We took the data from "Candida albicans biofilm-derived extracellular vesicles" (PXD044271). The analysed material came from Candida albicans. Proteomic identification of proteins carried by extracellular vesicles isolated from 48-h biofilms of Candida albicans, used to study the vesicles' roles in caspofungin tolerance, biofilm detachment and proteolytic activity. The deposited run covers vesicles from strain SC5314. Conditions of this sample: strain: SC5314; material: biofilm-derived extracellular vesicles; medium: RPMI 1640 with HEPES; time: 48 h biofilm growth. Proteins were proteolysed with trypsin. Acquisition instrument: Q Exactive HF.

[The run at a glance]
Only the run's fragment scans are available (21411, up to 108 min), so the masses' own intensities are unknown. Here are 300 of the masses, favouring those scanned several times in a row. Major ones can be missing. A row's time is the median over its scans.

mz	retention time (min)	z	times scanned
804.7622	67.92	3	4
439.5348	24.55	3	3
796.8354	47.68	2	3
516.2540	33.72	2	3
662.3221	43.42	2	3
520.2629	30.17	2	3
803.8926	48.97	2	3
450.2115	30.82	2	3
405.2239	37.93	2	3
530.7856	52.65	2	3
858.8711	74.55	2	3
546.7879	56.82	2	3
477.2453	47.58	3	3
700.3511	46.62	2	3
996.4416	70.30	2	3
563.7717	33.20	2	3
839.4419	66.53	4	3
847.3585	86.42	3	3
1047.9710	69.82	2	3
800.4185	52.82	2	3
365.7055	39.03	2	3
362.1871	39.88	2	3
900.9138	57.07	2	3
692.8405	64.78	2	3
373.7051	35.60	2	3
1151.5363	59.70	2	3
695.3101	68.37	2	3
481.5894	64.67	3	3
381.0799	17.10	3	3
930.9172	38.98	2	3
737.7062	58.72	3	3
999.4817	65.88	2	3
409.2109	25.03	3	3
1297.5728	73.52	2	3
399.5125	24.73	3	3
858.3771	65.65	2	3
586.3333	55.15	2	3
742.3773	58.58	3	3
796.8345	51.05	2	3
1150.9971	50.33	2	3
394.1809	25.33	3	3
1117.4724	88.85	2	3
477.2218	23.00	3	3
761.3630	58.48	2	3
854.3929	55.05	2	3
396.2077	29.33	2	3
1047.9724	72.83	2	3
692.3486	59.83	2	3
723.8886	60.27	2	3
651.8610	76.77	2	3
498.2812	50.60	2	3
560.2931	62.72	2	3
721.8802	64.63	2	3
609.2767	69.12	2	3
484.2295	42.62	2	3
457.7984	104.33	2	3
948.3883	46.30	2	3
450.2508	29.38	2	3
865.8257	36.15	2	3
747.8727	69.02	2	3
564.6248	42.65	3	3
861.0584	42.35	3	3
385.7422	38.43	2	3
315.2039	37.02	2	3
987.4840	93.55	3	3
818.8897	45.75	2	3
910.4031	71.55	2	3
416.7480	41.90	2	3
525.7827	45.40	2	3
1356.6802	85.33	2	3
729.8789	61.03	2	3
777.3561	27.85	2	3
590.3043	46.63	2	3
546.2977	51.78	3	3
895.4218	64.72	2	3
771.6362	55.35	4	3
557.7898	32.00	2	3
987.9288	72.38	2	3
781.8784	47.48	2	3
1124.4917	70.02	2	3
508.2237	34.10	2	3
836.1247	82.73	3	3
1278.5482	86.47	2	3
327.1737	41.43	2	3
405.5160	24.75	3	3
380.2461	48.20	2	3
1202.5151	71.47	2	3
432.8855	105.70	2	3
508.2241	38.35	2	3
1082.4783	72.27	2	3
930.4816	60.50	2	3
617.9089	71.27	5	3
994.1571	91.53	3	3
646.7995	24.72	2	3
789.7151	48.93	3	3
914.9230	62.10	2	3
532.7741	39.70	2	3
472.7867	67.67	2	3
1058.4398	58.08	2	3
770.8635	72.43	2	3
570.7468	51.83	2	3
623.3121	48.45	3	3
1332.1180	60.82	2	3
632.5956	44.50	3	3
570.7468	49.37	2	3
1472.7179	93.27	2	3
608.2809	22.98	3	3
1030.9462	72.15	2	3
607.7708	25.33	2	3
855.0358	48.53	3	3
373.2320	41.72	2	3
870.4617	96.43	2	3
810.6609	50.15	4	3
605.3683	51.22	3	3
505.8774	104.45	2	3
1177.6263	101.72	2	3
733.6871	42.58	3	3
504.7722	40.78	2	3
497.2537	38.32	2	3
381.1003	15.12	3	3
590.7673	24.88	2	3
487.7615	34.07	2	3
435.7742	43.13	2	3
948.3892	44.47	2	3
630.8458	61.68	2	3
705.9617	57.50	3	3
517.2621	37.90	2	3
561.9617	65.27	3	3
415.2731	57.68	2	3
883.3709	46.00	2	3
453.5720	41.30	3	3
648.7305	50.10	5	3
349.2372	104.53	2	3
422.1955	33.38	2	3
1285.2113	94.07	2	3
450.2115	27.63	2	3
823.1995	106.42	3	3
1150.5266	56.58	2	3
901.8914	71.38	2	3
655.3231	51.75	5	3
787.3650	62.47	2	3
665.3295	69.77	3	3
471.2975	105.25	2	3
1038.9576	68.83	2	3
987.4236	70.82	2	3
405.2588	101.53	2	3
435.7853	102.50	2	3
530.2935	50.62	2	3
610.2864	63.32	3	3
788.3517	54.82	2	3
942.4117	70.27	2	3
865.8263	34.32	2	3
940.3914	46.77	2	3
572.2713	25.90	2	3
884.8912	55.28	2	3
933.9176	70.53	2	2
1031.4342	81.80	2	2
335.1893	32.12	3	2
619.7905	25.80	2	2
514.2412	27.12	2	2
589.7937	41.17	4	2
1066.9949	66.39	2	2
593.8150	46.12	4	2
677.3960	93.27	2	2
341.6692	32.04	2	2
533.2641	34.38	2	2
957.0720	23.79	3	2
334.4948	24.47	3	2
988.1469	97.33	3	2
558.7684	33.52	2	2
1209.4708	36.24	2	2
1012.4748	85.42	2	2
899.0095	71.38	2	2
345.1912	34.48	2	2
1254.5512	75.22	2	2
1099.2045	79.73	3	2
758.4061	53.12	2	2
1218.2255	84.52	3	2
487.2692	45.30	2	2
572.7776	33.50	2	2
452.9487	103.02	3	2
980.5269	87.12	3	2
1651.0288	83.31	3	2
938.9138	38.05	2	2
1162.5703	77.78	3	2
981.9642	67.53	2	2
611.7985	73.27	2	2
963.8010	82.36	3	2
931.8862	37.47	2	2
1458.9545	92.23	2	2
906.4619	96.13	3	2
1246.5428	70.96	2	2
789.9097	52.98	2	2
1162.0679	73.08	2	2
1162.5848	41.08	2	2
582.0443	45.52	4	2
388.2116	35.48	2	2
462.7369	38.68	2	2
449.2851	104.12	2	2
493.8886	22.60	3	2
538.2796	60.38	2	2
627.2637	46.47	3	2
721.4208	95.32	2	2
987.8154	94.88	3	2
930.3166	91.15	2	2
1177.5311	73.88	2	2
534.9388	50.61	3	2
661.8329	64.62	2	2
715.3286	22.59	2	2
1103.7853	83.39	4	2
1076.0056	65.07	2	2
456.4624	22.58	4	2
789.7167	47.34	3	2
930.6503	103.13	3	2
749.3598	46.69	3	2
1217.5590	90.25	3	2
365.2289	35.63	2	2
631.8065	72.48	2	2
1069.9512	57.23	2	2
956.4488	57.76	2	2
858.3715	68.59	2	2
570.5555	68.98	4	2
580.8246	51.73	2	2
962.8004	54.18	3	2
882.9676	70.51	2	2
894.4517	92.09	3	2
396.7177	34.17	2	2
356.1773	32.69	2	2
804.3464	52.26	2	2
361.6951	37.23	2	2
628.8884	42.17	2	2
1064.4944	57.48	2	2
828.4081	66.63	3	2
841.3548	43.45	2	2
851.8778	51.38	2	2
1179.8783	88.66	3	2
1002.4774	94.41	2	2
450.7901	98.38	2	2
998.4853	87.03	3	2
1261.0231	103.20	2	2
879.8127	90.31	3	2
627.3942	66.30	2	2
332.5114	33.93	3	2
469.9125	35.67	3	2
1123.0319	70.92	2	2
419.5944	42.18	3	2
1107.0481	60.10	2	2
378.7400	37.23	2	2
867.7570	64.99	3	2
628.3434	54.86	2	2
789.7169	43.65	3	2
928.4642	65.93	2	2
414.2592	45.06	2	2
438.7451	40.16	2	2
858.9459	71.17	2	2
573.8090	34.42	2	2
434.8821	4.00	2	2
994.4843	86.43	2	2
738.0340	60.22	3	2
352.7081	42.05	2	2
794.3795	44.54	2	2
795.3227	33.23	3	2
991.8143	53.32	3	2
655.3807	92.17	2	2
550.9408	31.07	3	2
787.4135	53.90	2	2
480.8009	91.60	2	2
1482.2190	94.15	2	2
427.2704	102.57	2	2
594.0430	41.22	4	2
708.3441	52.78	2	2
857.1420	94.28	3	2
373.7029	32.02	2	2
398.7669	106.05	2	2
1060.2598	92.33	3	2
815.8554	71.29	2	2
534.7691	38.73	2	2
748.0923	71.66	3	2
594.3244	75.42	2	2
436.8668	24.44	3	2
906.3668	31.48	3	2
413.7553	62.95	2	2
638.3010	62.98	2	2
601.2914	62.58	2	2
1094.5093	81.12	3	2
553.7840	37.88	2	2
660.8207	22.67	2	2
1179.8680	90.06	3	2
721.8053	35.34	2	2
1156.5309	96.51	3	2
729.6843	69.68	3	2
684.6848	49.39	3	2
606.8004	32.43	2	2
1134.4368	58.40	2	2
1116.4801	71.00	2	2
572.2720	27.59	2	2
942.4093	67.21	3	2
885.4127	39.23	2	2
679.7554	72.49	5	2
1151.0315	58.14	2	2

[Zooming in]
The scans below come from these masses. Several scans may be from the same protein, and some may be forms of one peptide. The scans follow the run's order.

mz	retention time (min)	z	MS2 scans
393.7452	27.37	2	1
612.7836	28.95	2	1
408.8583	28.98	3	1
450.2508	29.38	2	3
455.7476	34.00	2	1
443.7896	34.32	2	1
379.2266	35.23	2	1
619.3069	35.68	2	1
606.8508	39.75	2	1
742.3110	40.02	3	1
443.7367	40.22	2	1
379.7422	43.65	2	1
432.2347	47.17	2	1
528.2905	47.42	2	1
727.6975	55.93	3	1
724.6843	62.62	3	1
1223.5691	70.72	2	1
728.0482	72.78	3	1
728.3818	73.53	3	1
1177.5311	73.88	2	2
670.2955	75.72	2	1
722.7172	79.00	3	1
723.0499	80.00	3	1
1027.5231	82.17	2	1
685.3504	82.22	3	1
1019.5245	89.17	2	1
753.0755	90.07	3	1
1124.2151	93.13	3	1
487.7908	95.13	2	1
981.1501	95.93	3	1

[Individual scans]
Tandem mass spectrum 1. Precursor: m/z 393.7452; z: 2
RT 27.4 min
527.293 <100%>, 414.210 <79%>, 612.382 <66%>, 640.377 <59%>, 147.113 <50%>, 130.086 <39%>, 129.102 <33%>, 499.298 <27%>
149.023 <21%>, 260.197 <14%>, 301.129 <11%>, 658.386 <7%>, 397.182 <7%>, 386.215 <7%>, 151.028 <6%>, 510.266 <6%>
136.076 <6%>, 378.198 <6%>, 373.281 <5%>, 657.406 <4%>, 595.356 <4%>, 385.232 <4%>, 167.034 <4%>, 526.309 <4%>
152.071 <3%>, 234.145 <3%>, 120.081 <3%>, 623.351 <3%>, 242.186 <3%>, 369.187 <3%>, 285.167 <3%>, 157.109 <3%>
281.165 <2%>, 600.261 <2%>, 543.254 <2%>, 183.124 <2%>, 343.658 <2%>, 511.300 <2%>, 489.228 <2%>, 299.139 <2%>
Peak assignments: 527.293 b5, 414.210 b4, 612.382 a6, 640.377 b6, 147.113 y1, 130.086 y1-NH3, 129.102 y1-H2O, 499.298 a5, 260.197 y2, 397.182 b4-NH3, 386.215 a4, 510.266 b5-NH3, 373.281 y3, 385.232 parent-NH3++, 623.351 b6-NH3, 242.186 y2-H2O, 285.167 b3
Best candidate: RAGELLK
Confidence: 98%
From: Phosphoglycerate mutase (GPM1, P82612)

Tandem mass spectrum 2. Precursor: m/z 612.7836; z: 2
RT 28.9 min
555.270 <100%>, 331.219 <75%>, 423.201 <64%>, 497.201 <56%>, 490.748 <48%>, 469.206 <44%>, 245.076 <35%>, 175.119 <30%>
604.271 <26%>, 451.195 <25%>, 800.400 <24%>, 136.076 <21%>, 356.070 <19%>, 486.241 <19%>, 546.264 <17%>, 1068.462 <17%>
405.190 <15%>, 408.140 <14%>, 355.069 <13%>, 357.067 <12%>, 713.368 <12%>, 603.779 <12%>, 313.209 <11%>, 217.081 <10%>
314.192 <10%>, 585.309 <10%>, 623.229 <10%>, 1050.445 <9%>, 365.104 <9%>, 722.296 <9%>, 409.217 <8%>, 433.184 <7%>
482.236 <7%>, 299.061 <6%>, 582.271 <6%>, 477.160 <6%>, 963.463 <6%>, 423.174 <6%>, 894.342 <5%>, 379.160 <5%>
Peak assignments: 555.270 y9++, 331.219 y2, 490.748 y8++, 245.076 b2, 175.119 y1, 604.271 parent-NH3++, 800.400 y7-NH3, 136.076 immonium Y, 486.241 y4-NH3, 546.264 y9-H2O++, 408.140 b3, 713.368 y6-NH3, 603.779 parent-H2O++, 313.209 y2-H2O, 217.081 a2, 314.192 y2-NH3, 585.309 y5-NH3, 623.229 b5, 1050.445 b9, 722.296 b6, 409.217 y7++, 482.236 y8-NH3++, 477.160 b4-H2O, 963.463 y8-NH3, 894.342 b8, 379.160 int. YSQ
Best candidate: DEYSQVGDRR
Confidence: 99%
From: Phosphoglycerate mutase (GPM1, P82612)

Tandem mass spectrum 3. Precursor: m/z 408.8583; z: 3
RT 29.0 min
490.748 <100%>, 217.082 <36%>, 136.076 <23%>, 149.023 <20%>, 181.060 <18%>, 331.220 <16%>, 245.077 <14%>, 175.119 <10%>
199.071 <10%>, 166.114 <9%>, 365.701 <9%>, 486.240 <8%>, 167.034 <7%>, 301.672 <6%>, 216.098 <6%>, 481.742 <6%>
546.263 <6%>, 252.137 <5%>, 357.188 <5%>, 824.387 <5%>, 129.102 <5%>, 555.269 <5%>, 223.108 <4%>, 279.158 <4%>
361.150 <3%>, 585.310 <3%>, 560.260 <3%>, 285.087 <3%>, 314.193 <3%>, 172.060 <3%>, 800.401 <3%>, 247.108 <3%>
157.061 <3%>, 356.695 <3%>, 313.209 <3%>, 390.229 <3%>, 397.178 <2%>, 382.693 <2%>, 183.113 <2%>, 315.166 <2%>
Same neutral mass as scan 2, at another charge and at about the same time. Recurring here: scan 2's b2, y1, y2, y8++ and y9++.
Peak assignments: 490.748 y8++, 217.082 a2, 136.076 immonium Y, 331.220 y2, 245.077 b2, 175.119 y1, 166.114 y2++, 365.701 y6++, 486.240 y4-NH3, 301.672 y5++, 216.098 int. SQ, 481.742 y8-H2O++, 546.263 y9-H2O++, 252.137 y4++, 357.188 y6-NH3++, 555.269 y9++, 585.310 y5-NH3, 314.193 y2-NH3, 800.401 y7-NH3, 356.695 y6-H2O++, 313.209 y2-H2O, 315.166 int. SQV
Best candidate: DEYSQVGDRR
Confidence: 99%
From: Phosphoglycerate mutase (GPM1, P82612)

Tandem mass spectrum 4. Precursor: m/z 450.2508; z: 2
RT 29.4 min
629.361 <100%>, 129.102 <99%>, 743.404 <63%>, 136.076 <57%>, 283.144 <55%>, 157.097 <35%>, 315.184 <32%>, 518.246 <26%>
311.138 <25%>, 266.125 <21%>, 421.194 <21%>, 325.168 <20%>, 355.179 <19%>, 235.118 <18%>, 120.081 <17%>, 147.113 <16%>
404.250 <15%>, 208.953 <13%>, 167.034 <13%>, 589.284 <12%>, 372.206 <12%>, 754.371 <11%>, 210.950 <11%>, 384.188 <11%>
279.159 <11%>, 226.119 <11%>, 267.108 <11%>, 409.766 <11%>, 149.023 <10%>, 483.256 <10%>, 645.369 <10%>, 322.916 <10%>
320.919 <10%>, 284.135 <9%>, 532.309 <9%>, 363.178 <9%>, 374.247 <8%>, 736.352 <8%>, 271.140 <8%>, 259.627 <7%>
Peak assignments: 629.361 y6, 129.102 a2, 743.404 y7, 157.097 b2, 315.184 y6++, 147.113 y1, 404.250 y4, 372.206 y7++, 384.188 int. PQSA, 226.119 int. PQ, 483.256 int. PQSAV, 532.309 y5, 271.140 b3
Best candidate: GVNPQSAVK
Confidence: 99%
From: Glyoxalase 3 (GLX3, Q5AF03)

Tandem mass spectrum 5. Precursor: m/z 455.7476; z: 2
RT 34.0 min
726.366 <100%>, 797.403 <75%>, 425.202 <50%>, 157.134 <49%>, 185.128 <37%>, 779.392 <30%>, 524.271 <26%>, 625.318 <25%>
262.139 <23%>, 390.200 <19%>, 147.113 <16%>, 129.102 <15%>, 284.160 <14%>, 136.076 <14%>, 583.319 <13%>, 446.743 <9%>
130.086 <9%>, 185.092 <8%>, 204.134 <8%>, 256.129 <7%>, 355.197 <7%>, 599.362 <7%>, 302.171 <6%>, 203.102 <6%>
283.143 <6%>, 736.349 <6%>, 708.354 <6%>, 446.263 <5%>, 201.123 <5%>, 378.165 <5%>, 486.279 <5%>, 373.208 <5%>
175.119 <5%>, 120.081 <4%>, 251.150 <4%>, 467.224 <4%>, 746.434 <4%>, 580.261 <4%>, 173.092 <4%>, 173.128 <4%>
Peak assignments: 726.366 y6, 797.403 y7, 425.202 y3, 157.134 a2, 185.128 b2, 779.392 y7-H2O, 524.271 y4, 625.318 y5, 262.139 y2, 390.200 y7-H2O++, 147.113 y1, 129.102 y1-H2O, 284.160 int. TTV-H2O, 136.076 immonium Y, 446.743 parent-H2O++, 130.086 y1-NH3, 185.092 int. TT-H2O, 302.171 int. TTV, 203.102 int. TT, 708.354 y6-H2O, 201.123 int. TV, 378.165 int. VYD, 373.208 int. ATTV, 173.092 int. AT, 173.128 int. TV-CO
Best candidate: IATTVYDK
Confidence: 99%
From: Glyoxalase 3 (GLX3, Q5AF03)

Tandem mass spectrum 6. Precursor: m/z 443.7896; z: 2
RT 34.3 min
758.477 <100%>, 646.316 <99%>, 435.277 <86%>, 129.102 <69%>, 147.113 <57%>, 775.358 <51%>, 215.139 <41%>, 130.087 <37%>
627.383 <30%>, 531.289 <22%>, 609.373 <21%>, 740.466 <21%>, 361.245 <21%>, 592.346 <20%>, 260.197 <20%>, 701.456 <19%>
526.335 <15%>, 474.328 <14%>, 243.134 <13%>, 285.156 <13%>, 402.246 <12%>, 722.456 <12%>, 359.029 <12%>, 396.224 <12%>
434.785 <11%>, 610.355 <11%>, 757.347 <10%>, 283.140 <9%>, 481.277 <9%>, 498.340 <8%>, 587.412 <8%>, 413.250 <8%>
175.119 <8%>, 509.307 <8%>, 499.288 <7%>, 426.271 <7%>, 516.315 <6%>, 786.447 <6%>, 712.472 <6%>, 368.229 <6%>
Peak assignments: 758.477 y7, 435.277 parent-NH3++, 129.102 y1-H2O, 147.113 y1, 215.139 int. LT, 130.087 y1-NH3, 627.383 b6, 609.373 b6-H2O, 740.466 b7, 361.245 y3, 260.197 y2, 701.456 y6, 526.335 b5, 474.328 y4, 285.156 int. GNL, 722.456 b7-H2O, 396.224 b4-NH3, 434.785 parent-H2O++, 610.355 b6-NH3, 283.140 b3-NH3, 498.340 a5, 587.412 y5, 413.250 b4, 509.307 b5-NH3, 712.472 a7
Best candidate: KGNLLTIK
Confidence: 99%
From: Glyoxalase 3 (GLX3, Q5AF03)

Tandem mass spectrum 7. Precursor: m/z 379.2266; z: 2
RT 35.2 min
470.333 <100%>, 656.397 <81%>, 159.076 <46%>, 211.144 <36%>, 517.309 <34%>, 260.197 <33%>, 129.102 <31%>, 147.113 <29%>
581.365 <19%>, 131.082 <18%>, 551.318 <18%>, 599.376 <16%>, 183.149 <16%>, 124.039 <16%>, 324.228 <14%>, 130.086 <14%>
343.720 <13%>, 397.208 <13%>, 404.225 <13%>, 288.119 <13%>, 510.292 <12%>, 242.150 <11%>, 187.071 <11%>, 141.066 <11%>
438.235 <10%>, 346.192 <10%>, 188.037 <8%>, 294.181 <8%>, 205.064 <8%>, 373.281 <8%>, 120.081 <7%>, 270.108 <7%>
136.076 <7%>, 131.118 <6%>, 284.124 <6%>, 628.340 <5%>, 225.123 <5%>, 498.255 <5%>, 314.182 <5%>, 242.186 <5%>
Peak assignments: 470.333 y4, 656.397 y6, 159.076 b2, 211.144 int. PL, 260.197 y2, 129.102 y1-H2O, 147.113 y1, 581.365 y5-H2O, 131.082 a2, 599.376 y5, 183.149 int. PL-CO, 324.228 int. PLI, 130.086 y1-NH3, 397.208 int. GEPL, 288.119 b3, 187.071 int. GE, 141.066 b2-H2O, 373.281 y3, 270.108 b3-H2O, 284.124 int. GEP, 498.255 b5, 242.186 y2-H2O
Best candidate: TGEPLIK
Confidence: 99%
From: Glyoxalase 3 (GLX3, Q5AF03)

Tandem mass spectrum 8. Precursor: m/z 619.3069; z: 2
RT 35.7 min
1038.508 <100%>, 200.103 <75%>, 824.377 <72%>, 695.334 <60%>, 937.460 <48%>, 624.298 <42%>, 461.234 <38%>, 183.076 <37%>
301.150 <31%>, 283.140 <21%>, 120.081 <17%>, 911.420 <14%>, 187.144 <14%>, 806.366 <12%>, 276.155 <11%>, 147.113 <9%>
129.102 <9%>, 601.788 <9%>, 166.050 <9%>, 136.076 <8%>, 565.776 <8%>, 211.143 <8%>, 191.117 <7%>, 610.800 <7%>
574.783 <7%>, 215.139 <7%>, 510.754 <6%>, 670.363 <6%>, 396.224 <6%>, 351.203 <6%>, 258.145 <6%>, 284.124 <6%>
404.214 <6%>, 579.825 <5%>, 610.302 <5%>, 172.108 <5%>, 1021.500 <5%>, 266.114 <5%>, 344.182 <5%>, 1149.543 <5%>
Peak assignments: 1038.508 y9, 200.103 b2, 824.377 y7, 695.334 y6, 937.460 y8, 624.298 y5, 461.234 y4, 183.076 b2-NH3, 301.150 b3, 283.140 b3-H2O, 187.144 int. TL-CO, 806.366 y7-H2O, 276.155 y2, 147.113 y1, 129.102 y1-H2O, 136.076 immonium Y, 610.800 parent-H2O++ isotope, 574.783 y10-H2O++, 215.139 int. TL, 510.754 y9-H2O++, 396.224 b4-H2O, 258.145 y2-H2O, 284.124 b3-NH3, 404.214 y3, 610.302 parent-H2O++, 172.108 a2, 344.182 int. TLE, 1149.543 y10-NH3
Best candidate: AQTLEAYGQEK
Confidence: 99%
From: Phosphoglycerate mutase (GPM1, P82612)

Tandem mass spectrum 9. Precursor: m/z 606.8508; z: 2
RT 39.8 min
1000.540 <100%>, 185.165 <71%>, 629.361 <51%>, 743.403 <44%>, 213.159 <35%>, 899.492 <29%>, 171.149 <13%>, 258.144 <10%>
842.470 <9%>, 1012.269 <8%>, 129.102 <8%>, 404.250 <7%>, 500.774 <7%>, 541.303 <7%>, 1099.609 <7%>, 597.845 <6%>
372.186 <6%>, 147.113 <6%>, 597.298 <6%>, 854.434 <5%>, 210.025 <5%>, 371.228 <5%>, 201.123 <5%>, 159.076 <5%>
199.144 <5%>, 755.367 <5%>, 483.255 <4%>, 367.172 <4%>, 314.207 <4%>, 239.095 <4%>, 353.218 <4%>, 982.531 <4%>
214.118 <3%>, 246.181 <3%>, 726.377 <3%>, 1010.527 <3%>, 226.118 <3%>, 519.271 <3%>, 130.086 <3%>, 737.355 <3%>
Relative to scan 4, the neutral mass is about 313.20 Da heavier. Recurring here: scan 4's y1, y4, y6 and y7.
Peak assignments: 1000.540 y10, 185.165 a2, 629.361 y6, 743.403 y7, 213.159 b2, 899.492 y9, 258.144 int. VTG, 842.470 y8, 129.102 y1-H2O, 404.250 y4, 500.774 y10++, 541.303 y11-H2O++, 1099.609 y11, 597.845 parent-H2O++, 372.186 int. TGVN, 147.113 y1, 371.228 b4, 201.123 int. VT, 159.076 int. TG, 483.255 int. PQSAV, 314.207 b3, 353.218 b4-H2O, 982.531 y10-H2O, 214.118 int. VN, 246.181 y2, 726.377 y7-NH3, 226.118 int. PQ, 130.086 y1-NH3
Best candidate: IVTGVNPQSAVK
Confidence: 99%
From: Glyoxalase 3 (GLX3, Q5AF03)

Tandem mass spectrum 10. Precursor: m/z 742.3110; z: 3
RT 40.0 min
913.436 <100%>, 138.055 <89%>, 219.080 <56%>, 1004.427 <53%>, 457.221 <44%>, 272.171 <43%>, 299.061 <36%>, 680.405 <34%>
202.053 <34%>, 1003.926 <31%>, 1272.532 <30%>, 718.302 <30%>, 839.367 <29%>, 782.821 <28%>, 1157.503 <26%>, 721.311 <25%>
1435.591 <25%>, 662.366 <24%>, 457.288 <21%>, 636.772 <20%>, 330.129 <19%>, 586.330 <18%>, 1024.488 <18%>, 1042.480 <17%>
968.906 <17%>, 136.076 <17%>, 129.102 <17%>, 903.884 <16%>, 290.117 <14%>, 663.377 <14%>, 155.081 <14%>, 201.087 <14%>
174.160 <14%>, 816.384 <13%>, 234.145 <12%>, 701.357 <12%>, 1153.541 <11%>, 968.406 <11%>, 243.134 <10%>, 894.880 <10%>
Peak assignments: 913.436 y8, 219.080 b2, 1004.427 b9-CH4SO, 457.221 y8++, 272.171 y2, 1003.926 y17++, 1272.532 y11, 718.302 y12++, 839.367 y14++, 782.821 y13++, 1157.503 y10, 1435.591 y12, 457.288 y4, 636.772 y11++, 330.129 int. AEE, 586.330 y5, 1042.480 y9, 968.906 y16++ isotope, 136.076 immonium Y, 903.884 y15++, 290.117 b3, 155.081 b2-CH4SO, 201.087 int. AE, 816.384 y7, 701.357 y6, 968.406 y16++, 243.134 int. EL, 894.880 y15-H2O++
Best candidate: AM[Oxidation]AEELEYDDEPDDEGKPR
Confidence: 99%
From: Cytochrome b-c1 complex catalytic subunit, mitochondrial (CYT1, A0A1D8PHA3)

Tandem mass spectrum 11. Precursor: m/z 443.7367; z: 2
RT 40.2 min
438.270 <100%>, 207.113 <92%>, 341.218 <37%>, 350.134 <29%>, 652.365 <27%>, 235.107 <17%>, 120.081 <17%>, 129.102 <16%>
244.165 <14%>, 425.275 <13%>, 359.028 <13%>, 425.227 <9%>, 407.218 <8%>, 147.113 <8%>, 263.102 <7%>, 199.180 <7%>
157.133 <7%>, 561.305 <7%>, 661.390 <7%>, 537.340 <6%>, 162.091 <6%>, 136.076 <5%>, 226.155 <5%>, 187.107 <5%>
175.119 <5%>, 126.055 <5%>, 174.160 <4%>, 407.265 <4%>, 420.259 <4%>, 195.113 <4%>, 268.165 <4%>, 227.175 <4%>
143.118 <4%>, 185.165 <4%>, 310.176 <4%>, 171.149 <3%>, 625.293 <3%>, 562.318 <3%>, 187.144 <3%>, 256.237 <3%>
Peak assignments: 438.270 y4, 207.113 a2, 341.218 y3, 350.134 b3, 652.365 y6, 235.107 b2, 120.081 immonium F, 129.102 y1-H2O, 244.165 y2, 147.113 y1, 263.102 int. FD, 537.340 y5, 226.155 y2-H2O, 420.259 y4-H2O, 195.113 int. PP, 625.293 b6-H2O
Best candidate: SFDVPPPK
Confidence: 99%
From: Phosphoglycerate mutase (GPM1, P82612)

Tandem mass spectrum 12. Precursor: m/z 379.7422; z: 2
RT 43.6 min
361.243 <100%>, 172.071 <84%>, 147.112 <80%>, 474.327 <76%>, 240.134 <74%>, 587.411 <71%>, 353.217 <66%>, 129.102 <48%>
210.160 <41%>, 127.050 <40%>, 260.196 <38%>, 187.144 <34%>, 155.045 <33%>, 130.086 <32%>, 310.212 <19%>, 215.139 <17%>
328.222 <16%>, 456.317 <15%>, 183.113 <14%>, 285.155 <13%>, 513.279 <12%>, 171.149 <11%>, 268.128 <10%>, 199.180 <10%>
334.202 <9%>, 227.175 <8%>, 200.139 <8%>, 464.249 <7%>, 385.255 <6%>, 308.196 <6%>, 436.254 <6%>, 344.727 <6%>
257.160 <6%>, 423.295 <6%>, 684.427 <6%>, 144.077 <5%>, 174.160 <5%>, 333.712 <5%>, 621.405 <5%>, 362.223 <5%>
Relative to scan 6, the neutral mass is about 128.09 Da lighter. Shared peaks include that scan's y1, y2, y3, y4 and y5. Moved by the same mass: that scan's b4 to 285.155 (b3 here).
Peak assignments: 361.243 y3, 172.071 b2, 147.112 y1, 474.327 y4, 587.411 y5, 129.102 y1-H2O, 260.196 y2, 187.144 int. LT-CO, 155.045 b2-NH3, 130.086 y1-NH3, 310.212 int. LLT-H2O, 215.139 int. LT, 328.222 int. LLT, 456.317 y4-H2O, 285.155 b3, 268.128 b3-NH3, 199.180 int. LL-CO, 227.175 int. LL, 257.160 a3, 684.427 y6-NH3, 144.077 a2
Best candidate: GNLLTIK
Confidence: 90%
From: Glyoxalase 3 (GLX3, Q5AF03)

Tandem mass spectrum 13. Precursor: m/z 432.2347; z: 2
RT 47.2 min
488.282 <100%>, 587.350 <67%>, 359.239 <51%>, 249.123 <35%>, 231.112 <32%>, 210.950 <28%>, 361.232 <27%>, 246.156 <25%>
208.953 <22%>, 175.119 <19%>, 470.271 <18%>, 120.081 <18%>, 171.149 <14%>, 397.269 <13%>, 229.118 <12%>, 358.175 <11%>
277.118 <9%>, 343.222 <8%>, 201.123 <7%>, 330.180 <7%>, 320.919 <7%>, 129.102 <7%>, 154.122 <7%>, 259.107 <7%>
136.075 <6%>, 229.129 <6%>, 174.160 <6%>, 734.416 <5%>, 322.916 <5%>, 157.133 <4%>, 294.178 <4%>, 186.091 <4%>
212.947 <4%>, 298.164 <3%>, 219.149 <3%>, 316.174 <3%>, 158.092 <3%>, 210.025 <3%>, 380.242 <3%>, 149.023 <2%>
Peak assignments: 488.282 y4, 587.350 y5, 359.239 y3, 249.123 a2, 246.156 y2, 175.119 y1, 470.271 y4-H2O, 120.081 immonium F, 229.118 int. VE, 358.175 b3-H2O, 277.118 b2, 201.123 int. VE-CO, 259.107 b2-H2O, 229.129 y2-NH3, 734.416 y6, 294.178 y5++, 158.092 y1-NH3
Best candidate: EFVELAR
Confidence: 99%
From: Large ribosomal subunit protein eL38 (RPL38, A0A1D8PG16)

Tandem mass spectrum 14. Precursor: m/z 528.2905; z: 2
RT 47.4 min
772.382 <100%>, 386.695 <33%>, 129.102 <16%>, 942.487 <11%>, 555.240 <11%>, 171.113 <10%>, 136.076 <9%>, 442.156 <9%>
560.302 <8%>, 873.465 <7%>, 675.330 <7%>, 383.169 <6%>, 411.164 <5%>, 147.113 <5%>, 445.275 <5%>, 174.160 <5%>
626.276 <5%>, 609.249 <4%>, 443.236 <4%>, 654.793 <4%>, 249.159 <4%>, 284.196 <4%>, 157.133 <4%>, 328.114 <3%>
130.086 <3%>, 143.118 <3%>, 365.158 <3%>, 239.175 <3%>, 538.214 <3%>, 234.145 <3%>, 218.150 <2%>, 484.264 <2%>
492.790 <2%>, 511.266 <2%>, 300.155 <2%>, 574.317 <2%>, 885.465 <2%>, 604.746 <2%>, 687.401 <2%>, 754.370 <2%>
Peak assignments: 772.382 y7, 386.695 y7++, 129.102 y1-H2O, 942.487 y9, 555.240 int. PDDNI, 171.113 b2, 442.156 int. PDDN, 560.302 y5, 675.330 y6, 147.113 y1, 445.275 y4, 626.276 int. PDDNIA, 443.236 y8++, 284.196 b3, 328.114 int. PDD, 130.086 y1-NH3, 143.118 a2, 218.150 y2, 885.465 y8, 754.370 y7-H2O
Best candidate: IGIPDDNIAK
Confidence: 99%
From: Saccharopine dehydrogenase [NAD(+), L-lysine-forming] (LYS1, P43065)

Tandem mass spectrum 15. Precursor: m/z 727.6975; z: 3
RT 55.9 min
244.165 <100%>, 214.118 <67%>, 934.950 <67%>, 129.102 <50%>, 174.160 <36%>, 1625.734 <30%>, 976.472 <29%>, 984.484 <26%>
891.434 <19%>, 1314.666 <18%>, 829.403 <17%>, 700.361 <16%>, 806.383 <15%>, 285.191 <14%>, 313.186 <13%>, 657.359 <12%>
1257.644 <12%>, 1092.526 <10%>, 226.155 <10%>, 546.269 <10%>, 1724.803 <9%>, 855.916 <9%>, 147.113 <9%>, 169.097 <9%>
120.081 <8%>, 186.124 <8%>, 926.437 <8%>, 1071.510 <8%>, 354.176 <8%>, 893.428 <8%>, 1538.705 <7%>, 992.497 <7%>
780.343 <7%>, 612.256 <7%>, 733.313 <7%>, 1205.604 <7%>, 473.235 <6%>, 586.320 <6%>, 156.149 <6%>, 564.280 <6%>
Peak assignments: 244.165 y2, 214.118 b3, 934.950 y17++, 129.102 y1-H2O, 976.472 y8, 984.484 y18++, 891.434 y16++, 1314.666 y12, 829.403 y7, 700.361 y6, 806.383 y14++, 285.191 a4, 313.186 b4, 1257.644 y11, 1092.526 b12, 226.155 y2-H2O, 855.916 y15++, 147.113 y1, 169.097 int. PA, 120.081 immonium F, 186.124 a3, 926.437 y17-NH3++, 1205.604 b13, 473.235 y4, 586.320 y5
Best candidate: GGVVSAVC[Carbamidomethyl]HGPAIFENLNDPK
Confidence: 99%
From: Glyoxalase 3 (GLX3, Q5AF03)

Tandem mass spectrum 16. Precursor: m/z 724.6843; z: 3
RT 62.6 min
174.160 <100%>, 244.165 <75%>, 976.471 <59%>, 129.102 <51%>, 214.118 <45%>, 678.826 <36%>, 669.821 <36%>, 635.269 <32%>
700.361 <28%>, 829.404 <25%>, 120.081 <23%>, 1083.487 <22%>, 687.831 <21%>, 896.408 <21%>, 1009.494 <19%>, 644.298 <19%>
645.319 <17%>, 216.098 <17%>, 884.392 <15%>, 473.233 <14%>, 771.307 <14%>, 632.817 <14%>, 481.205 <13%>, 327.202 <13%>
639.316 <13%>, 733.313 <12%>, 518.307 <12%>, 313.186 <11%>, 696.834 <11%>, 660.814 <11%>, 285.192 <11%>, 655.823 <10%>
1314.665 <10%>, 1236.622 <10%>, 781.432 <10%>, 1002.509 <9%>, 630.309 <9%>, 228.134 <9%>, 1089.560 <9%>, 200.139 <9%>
Peak assignments: 244.165 y2, 976.471 y8, 129.102 y1-H2O, 214.118 b3, 700.361 y6, 829.404 y7, 120.081 immonium F, 1083.487 b12, 473.233 y4, 313.186 b4, 285.192 a4, 1314.665 y12, 1089.560 y9
Best candidate: GGVVSAVC[Trioxidation]HGPAIFENLNDPK
Confidence: 35%
Other possibilities: something else, probability 65%
From: Glyoxalase 3 (GLX3, Q5AF03), if the peptide is right

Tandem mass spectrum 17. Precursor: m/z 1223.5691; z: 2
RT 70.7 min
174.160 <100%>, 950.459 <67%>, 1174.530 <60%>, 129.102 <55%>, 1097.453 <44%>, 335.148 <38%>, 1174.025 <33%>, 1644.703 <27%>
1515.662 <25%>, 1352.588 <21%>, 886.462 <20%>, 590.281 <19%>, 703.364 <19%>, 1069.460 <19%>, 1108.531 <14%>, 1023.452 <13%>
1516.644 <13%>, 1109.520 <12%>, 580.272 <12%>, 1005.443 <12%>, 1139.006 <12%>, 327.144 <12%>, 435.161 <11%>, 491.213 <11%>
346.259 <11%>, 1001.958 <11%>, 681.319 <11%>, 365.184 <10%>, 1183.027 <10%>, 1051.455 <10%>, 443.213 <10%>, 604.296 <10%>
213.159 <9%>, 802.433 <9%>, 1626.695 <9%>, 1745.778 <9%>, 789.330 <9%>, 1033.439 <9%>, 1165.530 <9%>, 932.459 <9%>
Peak assignments: 950.459 y9, 1174.530 y21++ isotope, 129.102 y1-H2O, 1174.025 y21++, 1644.703 y15, 1515.662 y14, 1352.588 y13, 886.462 y9-CH4SO, 590.281 b5, 703.364 b6, 1108.531 y11, 580.272 y5, 491.213 int. LFDD, 681.319 y6, 365.184 y3, 443.213 int. DDLV, 213.159 b2, 802.433 b7, 1626.695 y15-H2O, 1165.530 y21-NH3++
Best candidate: VLFDDLVEYEDGTPATTSQM[Oxidation]AK
Confidence: 99%
From: Cytochrome b-c1 complex catalytic subunit, mitochondrial (CYT1, A0A1D8PHA3)

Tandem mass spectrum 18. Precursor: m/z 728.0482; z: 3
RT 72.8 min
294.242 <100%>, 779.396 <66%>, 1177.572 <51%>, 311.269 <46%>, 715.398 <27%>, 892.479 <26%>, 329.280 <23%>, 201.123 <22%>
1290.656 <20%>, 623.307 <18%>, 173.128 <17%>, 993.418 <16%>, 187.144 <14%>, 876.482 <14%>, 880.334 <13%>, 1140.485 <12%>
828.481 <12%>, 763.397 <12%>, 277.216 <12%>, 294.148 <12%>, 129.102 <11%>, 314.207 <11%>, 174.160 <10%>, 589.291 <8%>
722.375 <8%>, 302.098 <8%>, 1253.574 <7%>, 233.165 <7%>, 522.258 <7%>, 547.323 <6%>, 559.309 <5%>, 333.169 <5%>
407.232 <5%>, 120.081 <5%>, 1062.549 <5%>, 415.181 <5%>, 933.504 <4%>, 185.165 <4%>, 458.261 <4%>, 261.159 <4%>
Peak assignments: 779.396 y7, 1177.572 b11, 715.398 y7-CH4SO, 892.479 y8, 201.123 int. VT, 1290.656 b12, 623.307 y5, 173.128 int. VT-CO, 876.482 b8, 828.481 y8-CH4SO, 763.397 b7, 294.148 y2, 129.102 y1-H2O, 589.291 b11++, 722.375 y6, 302.098 int. GED, 522.258 y4, 547.323 b5, 559.309 y5-CH4SO, 407.232 y3, 120.081 immonium F, 1062.549 b10, 415.181 int. DIGE, 933.504 b9, 458.261 y4-CH4SO
Best candidate: KITGFTDIGEDILGVTDIM[Oxidation]K
Confidence: 99%
From: Glyoxalase 3 (GLX3, Q5AF03)

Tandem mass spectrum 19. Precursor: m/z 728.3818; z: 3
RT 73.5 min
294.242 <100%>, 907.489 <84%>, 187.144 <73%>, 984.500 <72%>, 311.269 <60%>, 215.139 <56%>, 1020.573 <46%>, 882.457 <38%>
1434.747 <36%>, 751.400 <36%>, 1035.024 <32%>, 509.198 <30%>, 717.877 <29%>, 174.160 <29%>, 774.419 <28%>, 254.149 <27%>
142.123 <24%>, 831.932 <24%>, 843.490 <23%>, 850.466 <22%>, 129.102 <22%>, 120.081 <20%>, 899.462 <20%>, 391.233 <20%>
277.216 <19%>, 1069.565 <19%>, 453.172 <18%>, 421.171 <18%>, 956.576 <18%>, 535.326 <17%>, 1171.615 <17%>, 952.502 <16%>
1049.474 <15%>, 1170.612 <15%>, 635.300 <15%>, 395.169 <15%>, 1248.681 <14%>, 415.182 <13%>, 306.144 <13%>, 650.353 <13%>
Peak assignments: 907.489 y8, 187.144 a2, 984.500 y18++, 215.139 b2, 1020.573 y9, 882.457 y16++, 1434.747 y13, 751.400 y6, 1035.024 y19++, 717.877 y13++, 774.419 y14++, 254.149 b3-H2O, 831.932 y15++, 843.490 y8-CH4SO, 850.466 y7, 129.102 y1-H2O, 120.081 immonium F, 421.171 int. GFTD, 956.576 y9-CH4SO, 535.326 y4, 952.502 y18-CH4SO++, 1049.474 b10, 635.300 b6, 1248.681 y11, 415.182 int. DIGE, 306.144 int. TGF, 650.353 y5
Best candidate: ITGFTDIGEDILGVTDIM[Oxidation]KK selected as M+1
Confidence: 99%
From: Glyoxalase 3 (GLX3, Q5AF03)

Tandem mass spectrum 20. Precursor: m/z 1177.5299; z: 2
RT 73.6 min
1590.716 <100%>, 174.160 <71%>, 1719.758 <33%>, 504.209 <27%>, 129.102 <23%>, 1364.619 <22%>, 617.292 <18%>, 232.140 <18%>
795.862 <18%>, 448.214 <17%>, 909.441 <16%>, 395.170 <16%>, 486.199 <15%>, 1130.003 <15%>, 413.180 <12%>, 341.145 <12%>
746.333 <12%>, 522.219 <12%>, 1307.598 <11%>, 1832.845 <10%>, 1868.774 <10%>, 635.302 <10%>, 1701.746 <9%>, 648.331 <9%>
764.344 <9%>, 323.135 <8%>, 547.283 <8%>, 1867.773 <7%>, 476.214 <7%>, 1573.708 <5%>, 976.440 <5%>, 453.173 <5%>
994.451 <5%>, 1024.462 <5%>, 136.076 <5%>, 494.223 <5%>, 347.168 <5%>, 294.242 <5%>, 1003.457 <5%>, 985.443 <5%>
Peak assignments: 1590.716 y14, 1719.758 y15, 504.209 b5-H2O, 1364.619 y12, 617.292 b6-H2O, 232.140 y2, 795.862 y14++, 448.214 y4, 909.441 y8, 341.145 b4-H2O, 746.333 b7-H2O, 522.219 b5, 1307.598 y11, 1832.845 y16, 635.302 b6, 1701.746 y15-H2O, 648.331 y6, 764.344 b7, 547.283 y5, 1024.462 y9, 136.076 immonium Y, 494.223 a5, 347.168 y3
Best candidate: EGATYIEPEGPWDNFTVTDGR
Confidence: 99%
From: Glyoxalase 3 (GLX3, Q5AF03)

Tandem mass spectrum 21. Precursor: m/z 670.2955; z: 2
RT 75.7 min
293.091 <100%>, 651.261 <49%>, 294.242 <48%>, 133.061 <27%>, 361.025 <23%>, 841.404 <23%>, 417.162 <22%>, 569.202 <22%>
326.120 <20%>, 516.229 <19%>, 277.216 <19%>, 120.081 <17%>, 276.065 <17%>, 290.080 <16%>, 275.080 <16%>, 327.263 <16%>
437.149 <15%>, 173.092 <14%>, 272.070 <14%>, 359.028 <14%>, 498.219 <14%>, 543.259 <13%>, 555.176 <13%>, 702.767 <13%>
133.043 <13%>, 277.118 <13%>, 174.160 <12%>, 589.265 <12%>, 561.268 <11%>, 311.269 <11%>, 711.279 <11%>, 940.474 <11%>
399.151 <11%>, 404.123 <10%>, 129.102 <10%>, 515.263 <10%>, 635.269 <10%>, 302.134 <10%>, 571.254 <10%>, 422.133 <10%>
Peak assignments: 293.091 y2, 133.061 y1, 417.162 b4, 569.202 y4, 516.229 b5, 120.081 immonium F, 276.065 y2-NH3, 290.080 int. EC[Carbamidomethyl], 275.080 y2-H2O, 437.149 int. FEC[Carbamidomethyl], 173.092 b2, 272.070 int. EC[Carbamidomethyl]-H2O, 498.219 b5-H2O, 133.043 immonium C(cam), 277.118 int. FE, 711.279 y6, 399.151 b4-H2O, 404.123 y3-H2O, 302.134 b3, 422.133 y3
Best candidate: TAEDVIAAFEC[Carbamidomethyl]N
Confidence: 99%
From: Glyoxalase 3 (GLX3, Q5AF03)

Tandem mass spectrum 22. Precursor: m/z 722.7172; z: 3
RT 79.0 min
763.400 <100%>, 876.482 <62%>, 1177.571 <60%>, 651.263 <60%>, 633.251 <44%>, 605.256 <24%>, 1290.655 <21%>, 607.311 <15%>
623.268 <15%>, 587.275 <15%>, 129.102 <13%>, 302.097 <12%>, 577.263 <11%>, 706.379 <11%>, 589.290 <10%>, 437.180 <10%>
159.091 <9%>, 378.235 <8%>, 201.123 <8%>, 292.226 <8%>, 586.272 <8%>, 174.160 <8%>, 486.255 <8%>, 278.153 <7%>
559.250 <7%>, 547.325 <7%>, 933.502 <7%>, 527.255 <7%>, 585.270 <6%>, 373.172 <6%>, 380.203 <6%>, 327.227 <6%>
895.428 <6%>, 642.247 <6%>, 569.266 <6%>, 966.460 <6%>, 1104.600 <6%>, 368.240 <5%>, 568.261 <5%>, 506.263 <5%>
Compared with scan 18, the neutral mass is about 15.99 Da lighter. Shared peaks include that scan's b5, b7, b8, b9, b11, b11++ and b12. Moved by the same mass: that scan's y2 to 278.153, y4 to 506.263, y5 to 607.311, y6 to 706.379.
Peak assignments: 763.400 b7, 876.482 b8, 1177.571 b11, 1290.655 b12, 607.311 y5, 129.102 y1-H2O, 302.097 int. GED, 706.379 y6, 589.290 b11++, 201.123 int. VT, 278.153 y2, 547.325 b5, 933.502 b9, 373.172 int. GVTD, 1104.600 y10, 506.263 y4
Best candidate: KITGFTDIGEDILGVTDIMK
Confidence: 99%
From: Glyoxalase 3 (GLX3, Q5AF03)

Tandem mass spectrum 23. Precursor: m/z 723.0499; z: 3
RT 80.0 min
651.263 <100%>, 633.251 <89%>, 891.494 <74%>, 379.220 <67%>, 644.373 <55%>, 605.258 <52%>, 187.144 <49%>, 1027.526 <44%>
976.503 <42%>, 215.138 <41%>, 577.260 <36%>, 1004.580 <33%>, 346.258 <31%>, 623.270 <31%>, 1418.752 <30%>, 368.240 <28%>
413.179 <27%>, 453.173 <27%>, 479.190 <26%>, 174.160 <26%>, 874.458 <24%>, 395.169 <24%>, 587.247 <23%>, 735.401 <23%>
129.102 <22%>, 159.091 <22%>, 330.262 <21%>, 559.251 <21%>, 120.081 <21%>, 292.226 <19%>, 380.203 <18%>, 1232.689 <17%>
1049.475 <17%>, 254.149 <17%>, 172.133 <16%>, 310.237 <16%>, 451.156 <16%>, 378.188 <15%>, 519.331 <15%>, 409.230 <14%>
Peak assignments: 891.494 y8, 187.144 a2, 976.503 y18++, 215.138 b2, 1004.580 y9, 1418.752 y13, 874.458 y16++, 735.401 y6, 129.102 y1-H2O, 120.081 immonium F, 1232.689 y11, 1049.475 b10, 254.149 b3-H2O, 519.331 y4, 409.230 y7-NH3++
Best candidate: ITGFTDIGEDILGVTDIMKK selected as M+1
Confidence: 90%
From: Glyoxalase 3 (GLX3, Q5AF03)

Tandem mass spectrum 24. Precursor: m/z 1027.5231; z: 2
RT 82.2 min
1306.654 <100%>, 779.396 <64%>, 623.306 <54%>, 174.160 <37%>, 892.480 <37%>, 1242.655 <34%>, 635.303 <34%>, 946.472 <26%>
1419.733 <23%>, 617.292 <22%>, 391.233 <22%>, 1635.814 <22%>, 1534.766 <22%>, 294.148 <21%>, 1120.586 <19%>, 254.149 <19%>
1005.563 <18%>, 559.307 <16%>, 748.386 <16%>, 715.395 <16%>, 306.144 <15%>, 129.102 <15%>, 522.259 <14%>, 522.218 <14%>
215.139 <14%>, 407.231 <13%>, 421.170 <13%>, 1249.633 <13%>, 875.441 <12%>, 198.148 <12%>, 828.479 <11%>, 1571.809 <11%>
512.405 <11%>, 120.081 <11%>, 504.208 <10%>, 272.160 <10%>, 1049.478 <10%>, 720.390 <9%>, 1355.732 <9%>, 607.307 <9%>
Against scan 18, the neutral mass is about 128.09 Da lighter. Shared peaks include that scan's y2, y3, y4, y5, y7 and y8. Shifted by that mass: that scan's b7 to 635.303 (b6 here), b8 to 748.386 (b7 here), b11 to 1049.478 (b10 here).
Peak assignments: 1306.654 y12, 779.396 y7, 623.306 y5, 892.480 y8, 1242.655 y12-CH4SO, 635.303 b6, 1419.733 y13, 617.292 b6-H2O, 1635.814 y15, 1534.766 y14, 294.148 y2, 1120.586 y10, 254.149 b3-H2O, 1005.563 y9, 559.307 y5-CH4SO, 748.386 b7, 715.395 y7-CH4SO, 306.144 int. TGF, 129.102 y1-H2O, 522.259 y4, 215.139 b2, 407.231 y3, 421.170 int. GFTD, 1249.633 y11, 828.479 y8-CH4SO, 1571.809 y15-CH4SO, 120.081 immonium F, 272.160 b3, 1049.478 b10, 720.390 a7, 1355.732 y13-CH4SO, 607.307 a6
Best candidate: ITGFTDIGEDILGVTDIM[Oxidation]K
Confidence: 99%
From: Glyoxalase 3 (GLX3, Q5AF03)

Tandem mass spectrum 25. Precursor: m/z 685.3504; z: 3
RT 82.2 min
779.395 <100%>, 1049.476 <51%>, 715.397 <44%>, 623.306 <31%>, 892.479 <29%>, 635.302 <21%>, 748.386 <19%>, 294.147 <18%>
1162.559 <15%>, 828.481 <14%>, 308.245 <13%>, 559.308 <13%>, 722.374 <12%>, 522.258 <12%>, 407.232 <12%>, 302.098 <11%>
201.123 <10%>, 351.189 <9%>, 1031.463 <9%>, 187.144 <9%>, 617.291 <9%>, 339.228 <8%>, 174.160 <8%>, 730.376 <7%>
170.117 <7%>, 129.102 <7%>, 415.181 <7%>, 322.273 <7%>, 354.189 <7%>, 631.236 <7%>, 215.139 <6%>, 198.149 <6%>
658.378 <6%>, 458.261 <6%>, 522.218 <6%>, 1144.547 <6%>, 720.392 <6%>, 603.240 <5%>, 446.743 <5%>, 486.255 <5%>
Same neutral mass as scan 24, at another charge and at about the same time. Recurring here: scan 24's b7, b10, y2, y3, y4, y5, y7 and y8.
Peak assignments: 779.395 y7, 1049.476 b10, 715.397 y7-CH4SO, 623.306 y5, 892.479 y8, 635.302 b6, 748.386 b7, 294.147 y2, 1162.559 b11, 828.481 y8-CH4SO, 559.308 y5-CH4SO, 722.374 y6, 522.258 y4, 407.232 y3, 302.098 int. GED, 201.123 int. VT, 1031.463 b10-H2O, 187.144 a2, 617.291 b6-H2O, 730.376 b7-H2O, 129.102 y1-H2O, 415.181 int. DIGE, 215.139 b2, 658.378 y6-CH4SO, 458.261 y4-CH4SO, 1144.547 b11-H2O, 720.392 a7, 446.743 y8++
Best candidate: ITGFTDIGEDILGVTDIM[Oxidation]K
Confidence: 99%
From: Glyoxalase 3 (GLX3, Q5AF03)

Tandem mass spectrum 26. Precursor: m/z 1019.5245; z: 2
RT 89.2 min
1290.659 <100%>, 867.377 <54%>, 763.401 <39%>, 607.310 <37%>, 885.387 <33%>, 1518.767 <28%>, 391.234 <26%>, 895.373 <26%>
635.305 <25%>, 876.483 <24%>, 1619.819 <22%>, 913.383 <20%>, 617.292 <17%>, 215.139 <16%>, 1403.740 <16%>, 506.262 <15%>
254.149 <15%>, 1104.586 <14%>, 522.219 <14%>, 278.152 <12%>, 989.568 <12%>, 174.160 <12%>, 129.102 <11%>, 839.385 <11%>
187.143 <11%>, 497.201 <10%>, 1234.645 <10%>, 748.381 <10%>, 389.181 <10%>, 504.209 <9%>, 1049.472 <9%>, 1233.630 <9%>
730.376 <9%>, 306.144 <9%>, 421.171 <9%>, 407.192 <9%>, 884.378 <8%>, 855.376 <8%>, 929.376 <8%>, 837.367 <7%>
Relative to scan 25, this peptide measures about 15.99 Da lighter. The peaks in common include that scan's b2, b6, b7 and b10. Shifted by that mass: that scan's y2 to 278.152, y3 to 391.234, y4 to 506.262, y5 to 607.310, y7 to 763.401.
Peak assignments: 1290.659 y12, 763.401 y7, 607.310 y5, 1518.767 y14, 391.234 y3, 635.305 b6, 876.483 y8, 1619.819 y15, 617.292 b6-H2O, 215.139 b2, 1403.740 y13, 506.262 y4, 254.149 b3-H2O, 1104.586 y10, 278.152 y2, 989.568 y9, 129.102 y1-H2O, 187.143 a2, 748.381 b7, 1049.472 b10, 1233.630 y11, 730.376 b7-H2O, 306.144 int. TGF, 421.171 int. GFTD, 407.192 int. TGFT
Best candidate: ITGFTDIGEDILGVTDIMK
Confidence: 99%
From: Glyoxalase 3 (GLX3, Q5AF03)

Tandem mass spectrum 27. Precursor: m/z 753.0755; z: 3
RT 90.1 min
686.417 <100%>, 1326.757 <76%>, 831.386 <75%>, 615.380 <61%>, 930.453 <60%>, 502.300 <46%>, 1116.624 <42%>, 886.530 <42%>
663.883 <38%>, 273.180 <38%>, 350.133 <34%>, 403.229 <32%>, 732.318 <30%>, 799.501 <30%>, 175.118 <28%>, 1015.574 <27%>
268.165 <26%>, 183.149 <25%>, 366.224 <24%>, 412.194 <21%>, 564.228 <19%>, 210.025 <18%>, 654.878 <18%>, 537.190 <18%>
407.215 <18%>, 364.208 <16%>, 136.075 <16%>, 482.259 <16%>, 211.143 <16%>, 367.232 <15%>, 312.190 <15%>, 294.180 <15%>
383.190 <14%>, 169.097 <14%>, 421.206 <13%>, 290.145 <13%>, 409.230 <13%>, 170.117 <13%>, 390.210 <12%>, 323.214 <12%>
Peak assignments: 686.417 y6, 1326.757 y12, 831.386 b8, 615.380 y5, 930.453 b9, 502.300 y4, 1116.624 y10, 886.530 y8, 663.883 y12++, 350.133 b3, 403.229 y3, 732.318 b7, 799.501 y7, 175.118 y1, 1015.574 y9, 268.165 int. PAV, 183.149 int. PL-CO, 564.228 b5, 654.878 y12-H2O++, 136.075 immonium Y, 211.143 int. PL, 367.232 int. PAVV, 312.190 int. PLT, 294.180 int. PLT-H2O, 383.190 int. VDPA, 169.097 int. PA, 290.145 y2
Best candidate: YADVDPAVVPLTESLALVIDR selected as M+1
Confidence: 99%
From: Phosphoglycerate mutase (GPM1, P82612)

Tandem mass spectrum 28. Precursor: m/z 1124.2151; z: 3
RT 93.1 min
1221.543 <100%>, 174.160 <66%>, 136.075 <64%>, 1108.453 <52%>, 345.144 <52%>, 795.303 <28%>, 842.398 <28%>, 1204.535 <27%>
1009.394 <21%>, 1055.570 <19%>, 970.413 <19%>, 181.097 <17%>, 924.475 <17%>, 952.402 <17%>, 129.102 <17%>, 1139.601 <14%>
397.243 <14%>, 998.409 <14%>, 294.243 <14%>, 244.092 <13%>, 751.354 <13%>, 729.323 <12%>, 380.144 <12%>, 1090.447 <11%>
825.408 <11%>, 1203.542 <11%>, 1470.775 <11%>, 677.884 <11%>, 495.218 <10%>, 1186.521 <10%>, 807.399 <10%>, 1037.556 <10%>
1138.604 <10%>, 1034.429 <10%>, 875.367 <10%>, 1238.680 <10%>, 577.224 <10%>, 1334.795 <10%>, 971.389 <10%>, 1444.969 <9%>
Peak assignments: nothing assigned
Best candidate: no reliable match

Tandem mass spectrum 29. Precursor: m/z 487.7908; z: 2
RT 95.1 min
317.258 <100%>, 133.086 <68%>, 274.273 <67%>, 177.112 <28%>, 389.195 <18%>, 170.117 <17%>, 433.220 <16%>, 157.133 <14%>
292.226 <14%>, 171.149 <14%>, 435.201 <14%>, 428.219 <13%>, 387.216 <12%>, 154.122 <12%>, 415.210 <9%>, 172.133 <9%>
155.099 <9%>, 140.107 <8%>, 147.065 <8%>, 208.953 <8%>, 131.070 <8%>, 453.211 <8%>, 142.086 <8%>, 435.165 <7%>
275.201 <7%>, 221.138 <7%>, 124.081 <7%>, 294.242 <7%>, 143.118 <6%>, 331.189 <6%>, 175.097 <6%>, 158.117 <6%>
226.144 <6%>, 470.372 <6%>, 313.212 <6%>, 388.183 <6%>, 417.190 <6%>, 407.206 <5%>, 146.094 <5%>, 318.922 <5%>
Peak assignments: nothing assigned
Best candidate: not identified

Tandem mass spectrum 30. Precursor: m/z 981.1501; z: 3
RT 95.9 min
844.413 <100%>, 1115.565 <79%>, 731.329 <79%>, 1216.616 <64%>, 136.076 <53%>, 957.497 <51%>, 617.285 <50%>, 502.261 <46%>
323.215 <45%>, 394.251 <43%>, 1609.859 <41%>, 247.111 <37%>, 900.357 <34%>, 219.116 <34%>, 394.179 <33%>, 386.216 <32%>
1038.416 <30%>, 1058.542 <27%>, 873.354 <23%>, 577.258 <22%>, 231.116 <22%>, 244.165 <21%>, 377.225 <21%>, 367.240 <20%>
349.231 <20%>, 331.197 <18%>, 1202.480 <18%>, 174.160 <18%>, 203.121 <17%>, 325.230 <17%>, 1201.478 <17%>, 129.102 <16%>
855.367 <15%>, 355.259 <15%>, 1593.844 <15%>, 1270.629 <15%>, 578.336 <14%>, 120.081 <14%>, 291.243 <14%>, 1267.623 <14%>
Peak assignments: nothing assigned
Best candidate: unknown

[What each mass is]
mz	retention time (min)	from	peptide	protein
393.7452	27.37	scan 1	RAGELLK	GPM1
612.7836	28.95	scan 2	DEYSQVGDRR	GPM1
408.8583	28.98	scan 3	DEYSQVGDRR	GPM1
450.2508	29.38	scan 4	GVNPQSAVK	GLX3
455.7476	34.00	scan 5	IATTVYDK	GLX3
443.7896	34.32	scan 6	KGNLLTIK	GLX3
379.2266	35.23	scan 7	TGEPLIK	GLX3
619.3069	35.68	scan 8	AQTLEAYGQEK	GPM1
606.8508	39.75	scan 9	IVTGVNPQSAVK	GLX3
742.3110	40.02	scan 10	AM[Oxidation]AEELEYDDEPDDEGKPR	CYT1
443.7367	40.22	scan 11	SFDVPPPK	GPM1
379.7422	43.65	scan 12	GNLLTIK	GLX3
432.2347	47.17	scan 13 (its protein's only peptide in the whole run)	EFVELAR	RPL38 (rests on one peptide)
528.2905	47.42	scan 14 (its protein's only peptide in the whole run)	IGIPDDNIAK	LYS1 (rests on one peptide)
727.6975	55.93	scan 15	GGVVSAVC[Carbamidomethyl]HGPAIFENLNDPK	GLX3
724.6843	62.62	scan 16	GGVVSAVC[Trioxidation]HGPAIFENLNDPK (only a guess)	GLX3, if the peptide is right
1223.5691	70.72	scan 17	VLFDDLVEYEDGTPATTSQM[Oxidation]AK	CYT1
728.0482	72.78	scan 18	KITGFTDIGEDILGVTDIM[Oxidation]K	GLX3
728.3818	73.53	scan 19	ITGFTDIGEDILGVTDIM[Oxidation]KK selected as M+1	GLX3
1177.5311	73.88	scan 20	EGATYIEPEGPWDNFTVTDGR	GLX3
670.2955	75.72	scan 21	TAEDVIAAFEC[Carbamidomethyl]N	GLX3
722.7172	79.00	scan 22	KITGFTDIGEDILGVTDIMK	GLX3
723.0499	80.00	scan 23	ITGFTDIGEDILGVTDIMKK selected as M+1	GLX3
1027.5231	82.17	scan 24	ITGFTDIGEDILGVTDIM[Oxidation]K	GLX3
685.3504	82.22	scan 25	ITGFTDIGEDILGVTDIM[Oxidation]K	GLX3
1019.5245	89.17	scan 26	ITGFTDIGEDILGVTDIMK	GLX3
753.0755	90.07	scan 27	YADVDPAVVPLTESLALVIDR selected as M+1	GPM1
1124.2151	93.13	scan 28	unknown	-
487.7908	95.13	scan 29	unknown	-
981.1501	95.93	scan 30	unknown	-

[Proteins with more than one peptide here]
- Scans 1, 2, 3, 8, 11 and 27: 5 peptides of Phosphoglycerate mutase (GPM1, P82612). These scans cover residues 38-44, 99-109, 116-123 and 128-158 of its 248 residues.
- Scans 4, 5, 6, 7, 9, 12, 15, 18, 19, 20, 21, 22, 23, 24, 25 and 26: 12 peptides of Glyoxalase 3 (GLX3, Q5AF03). These scans cover residues 121-156, 159-186 and 192-236 of its 236 residues. Scan 16 may belong here too.
- Scans 10 and 17: 2 peptides of Cytochrome b-c1 complex catalytic subunit, mitochondrial (CYT1, A0A1D8PHA3). These scans cover residues 108-126 and 209-230 of its 288 residues.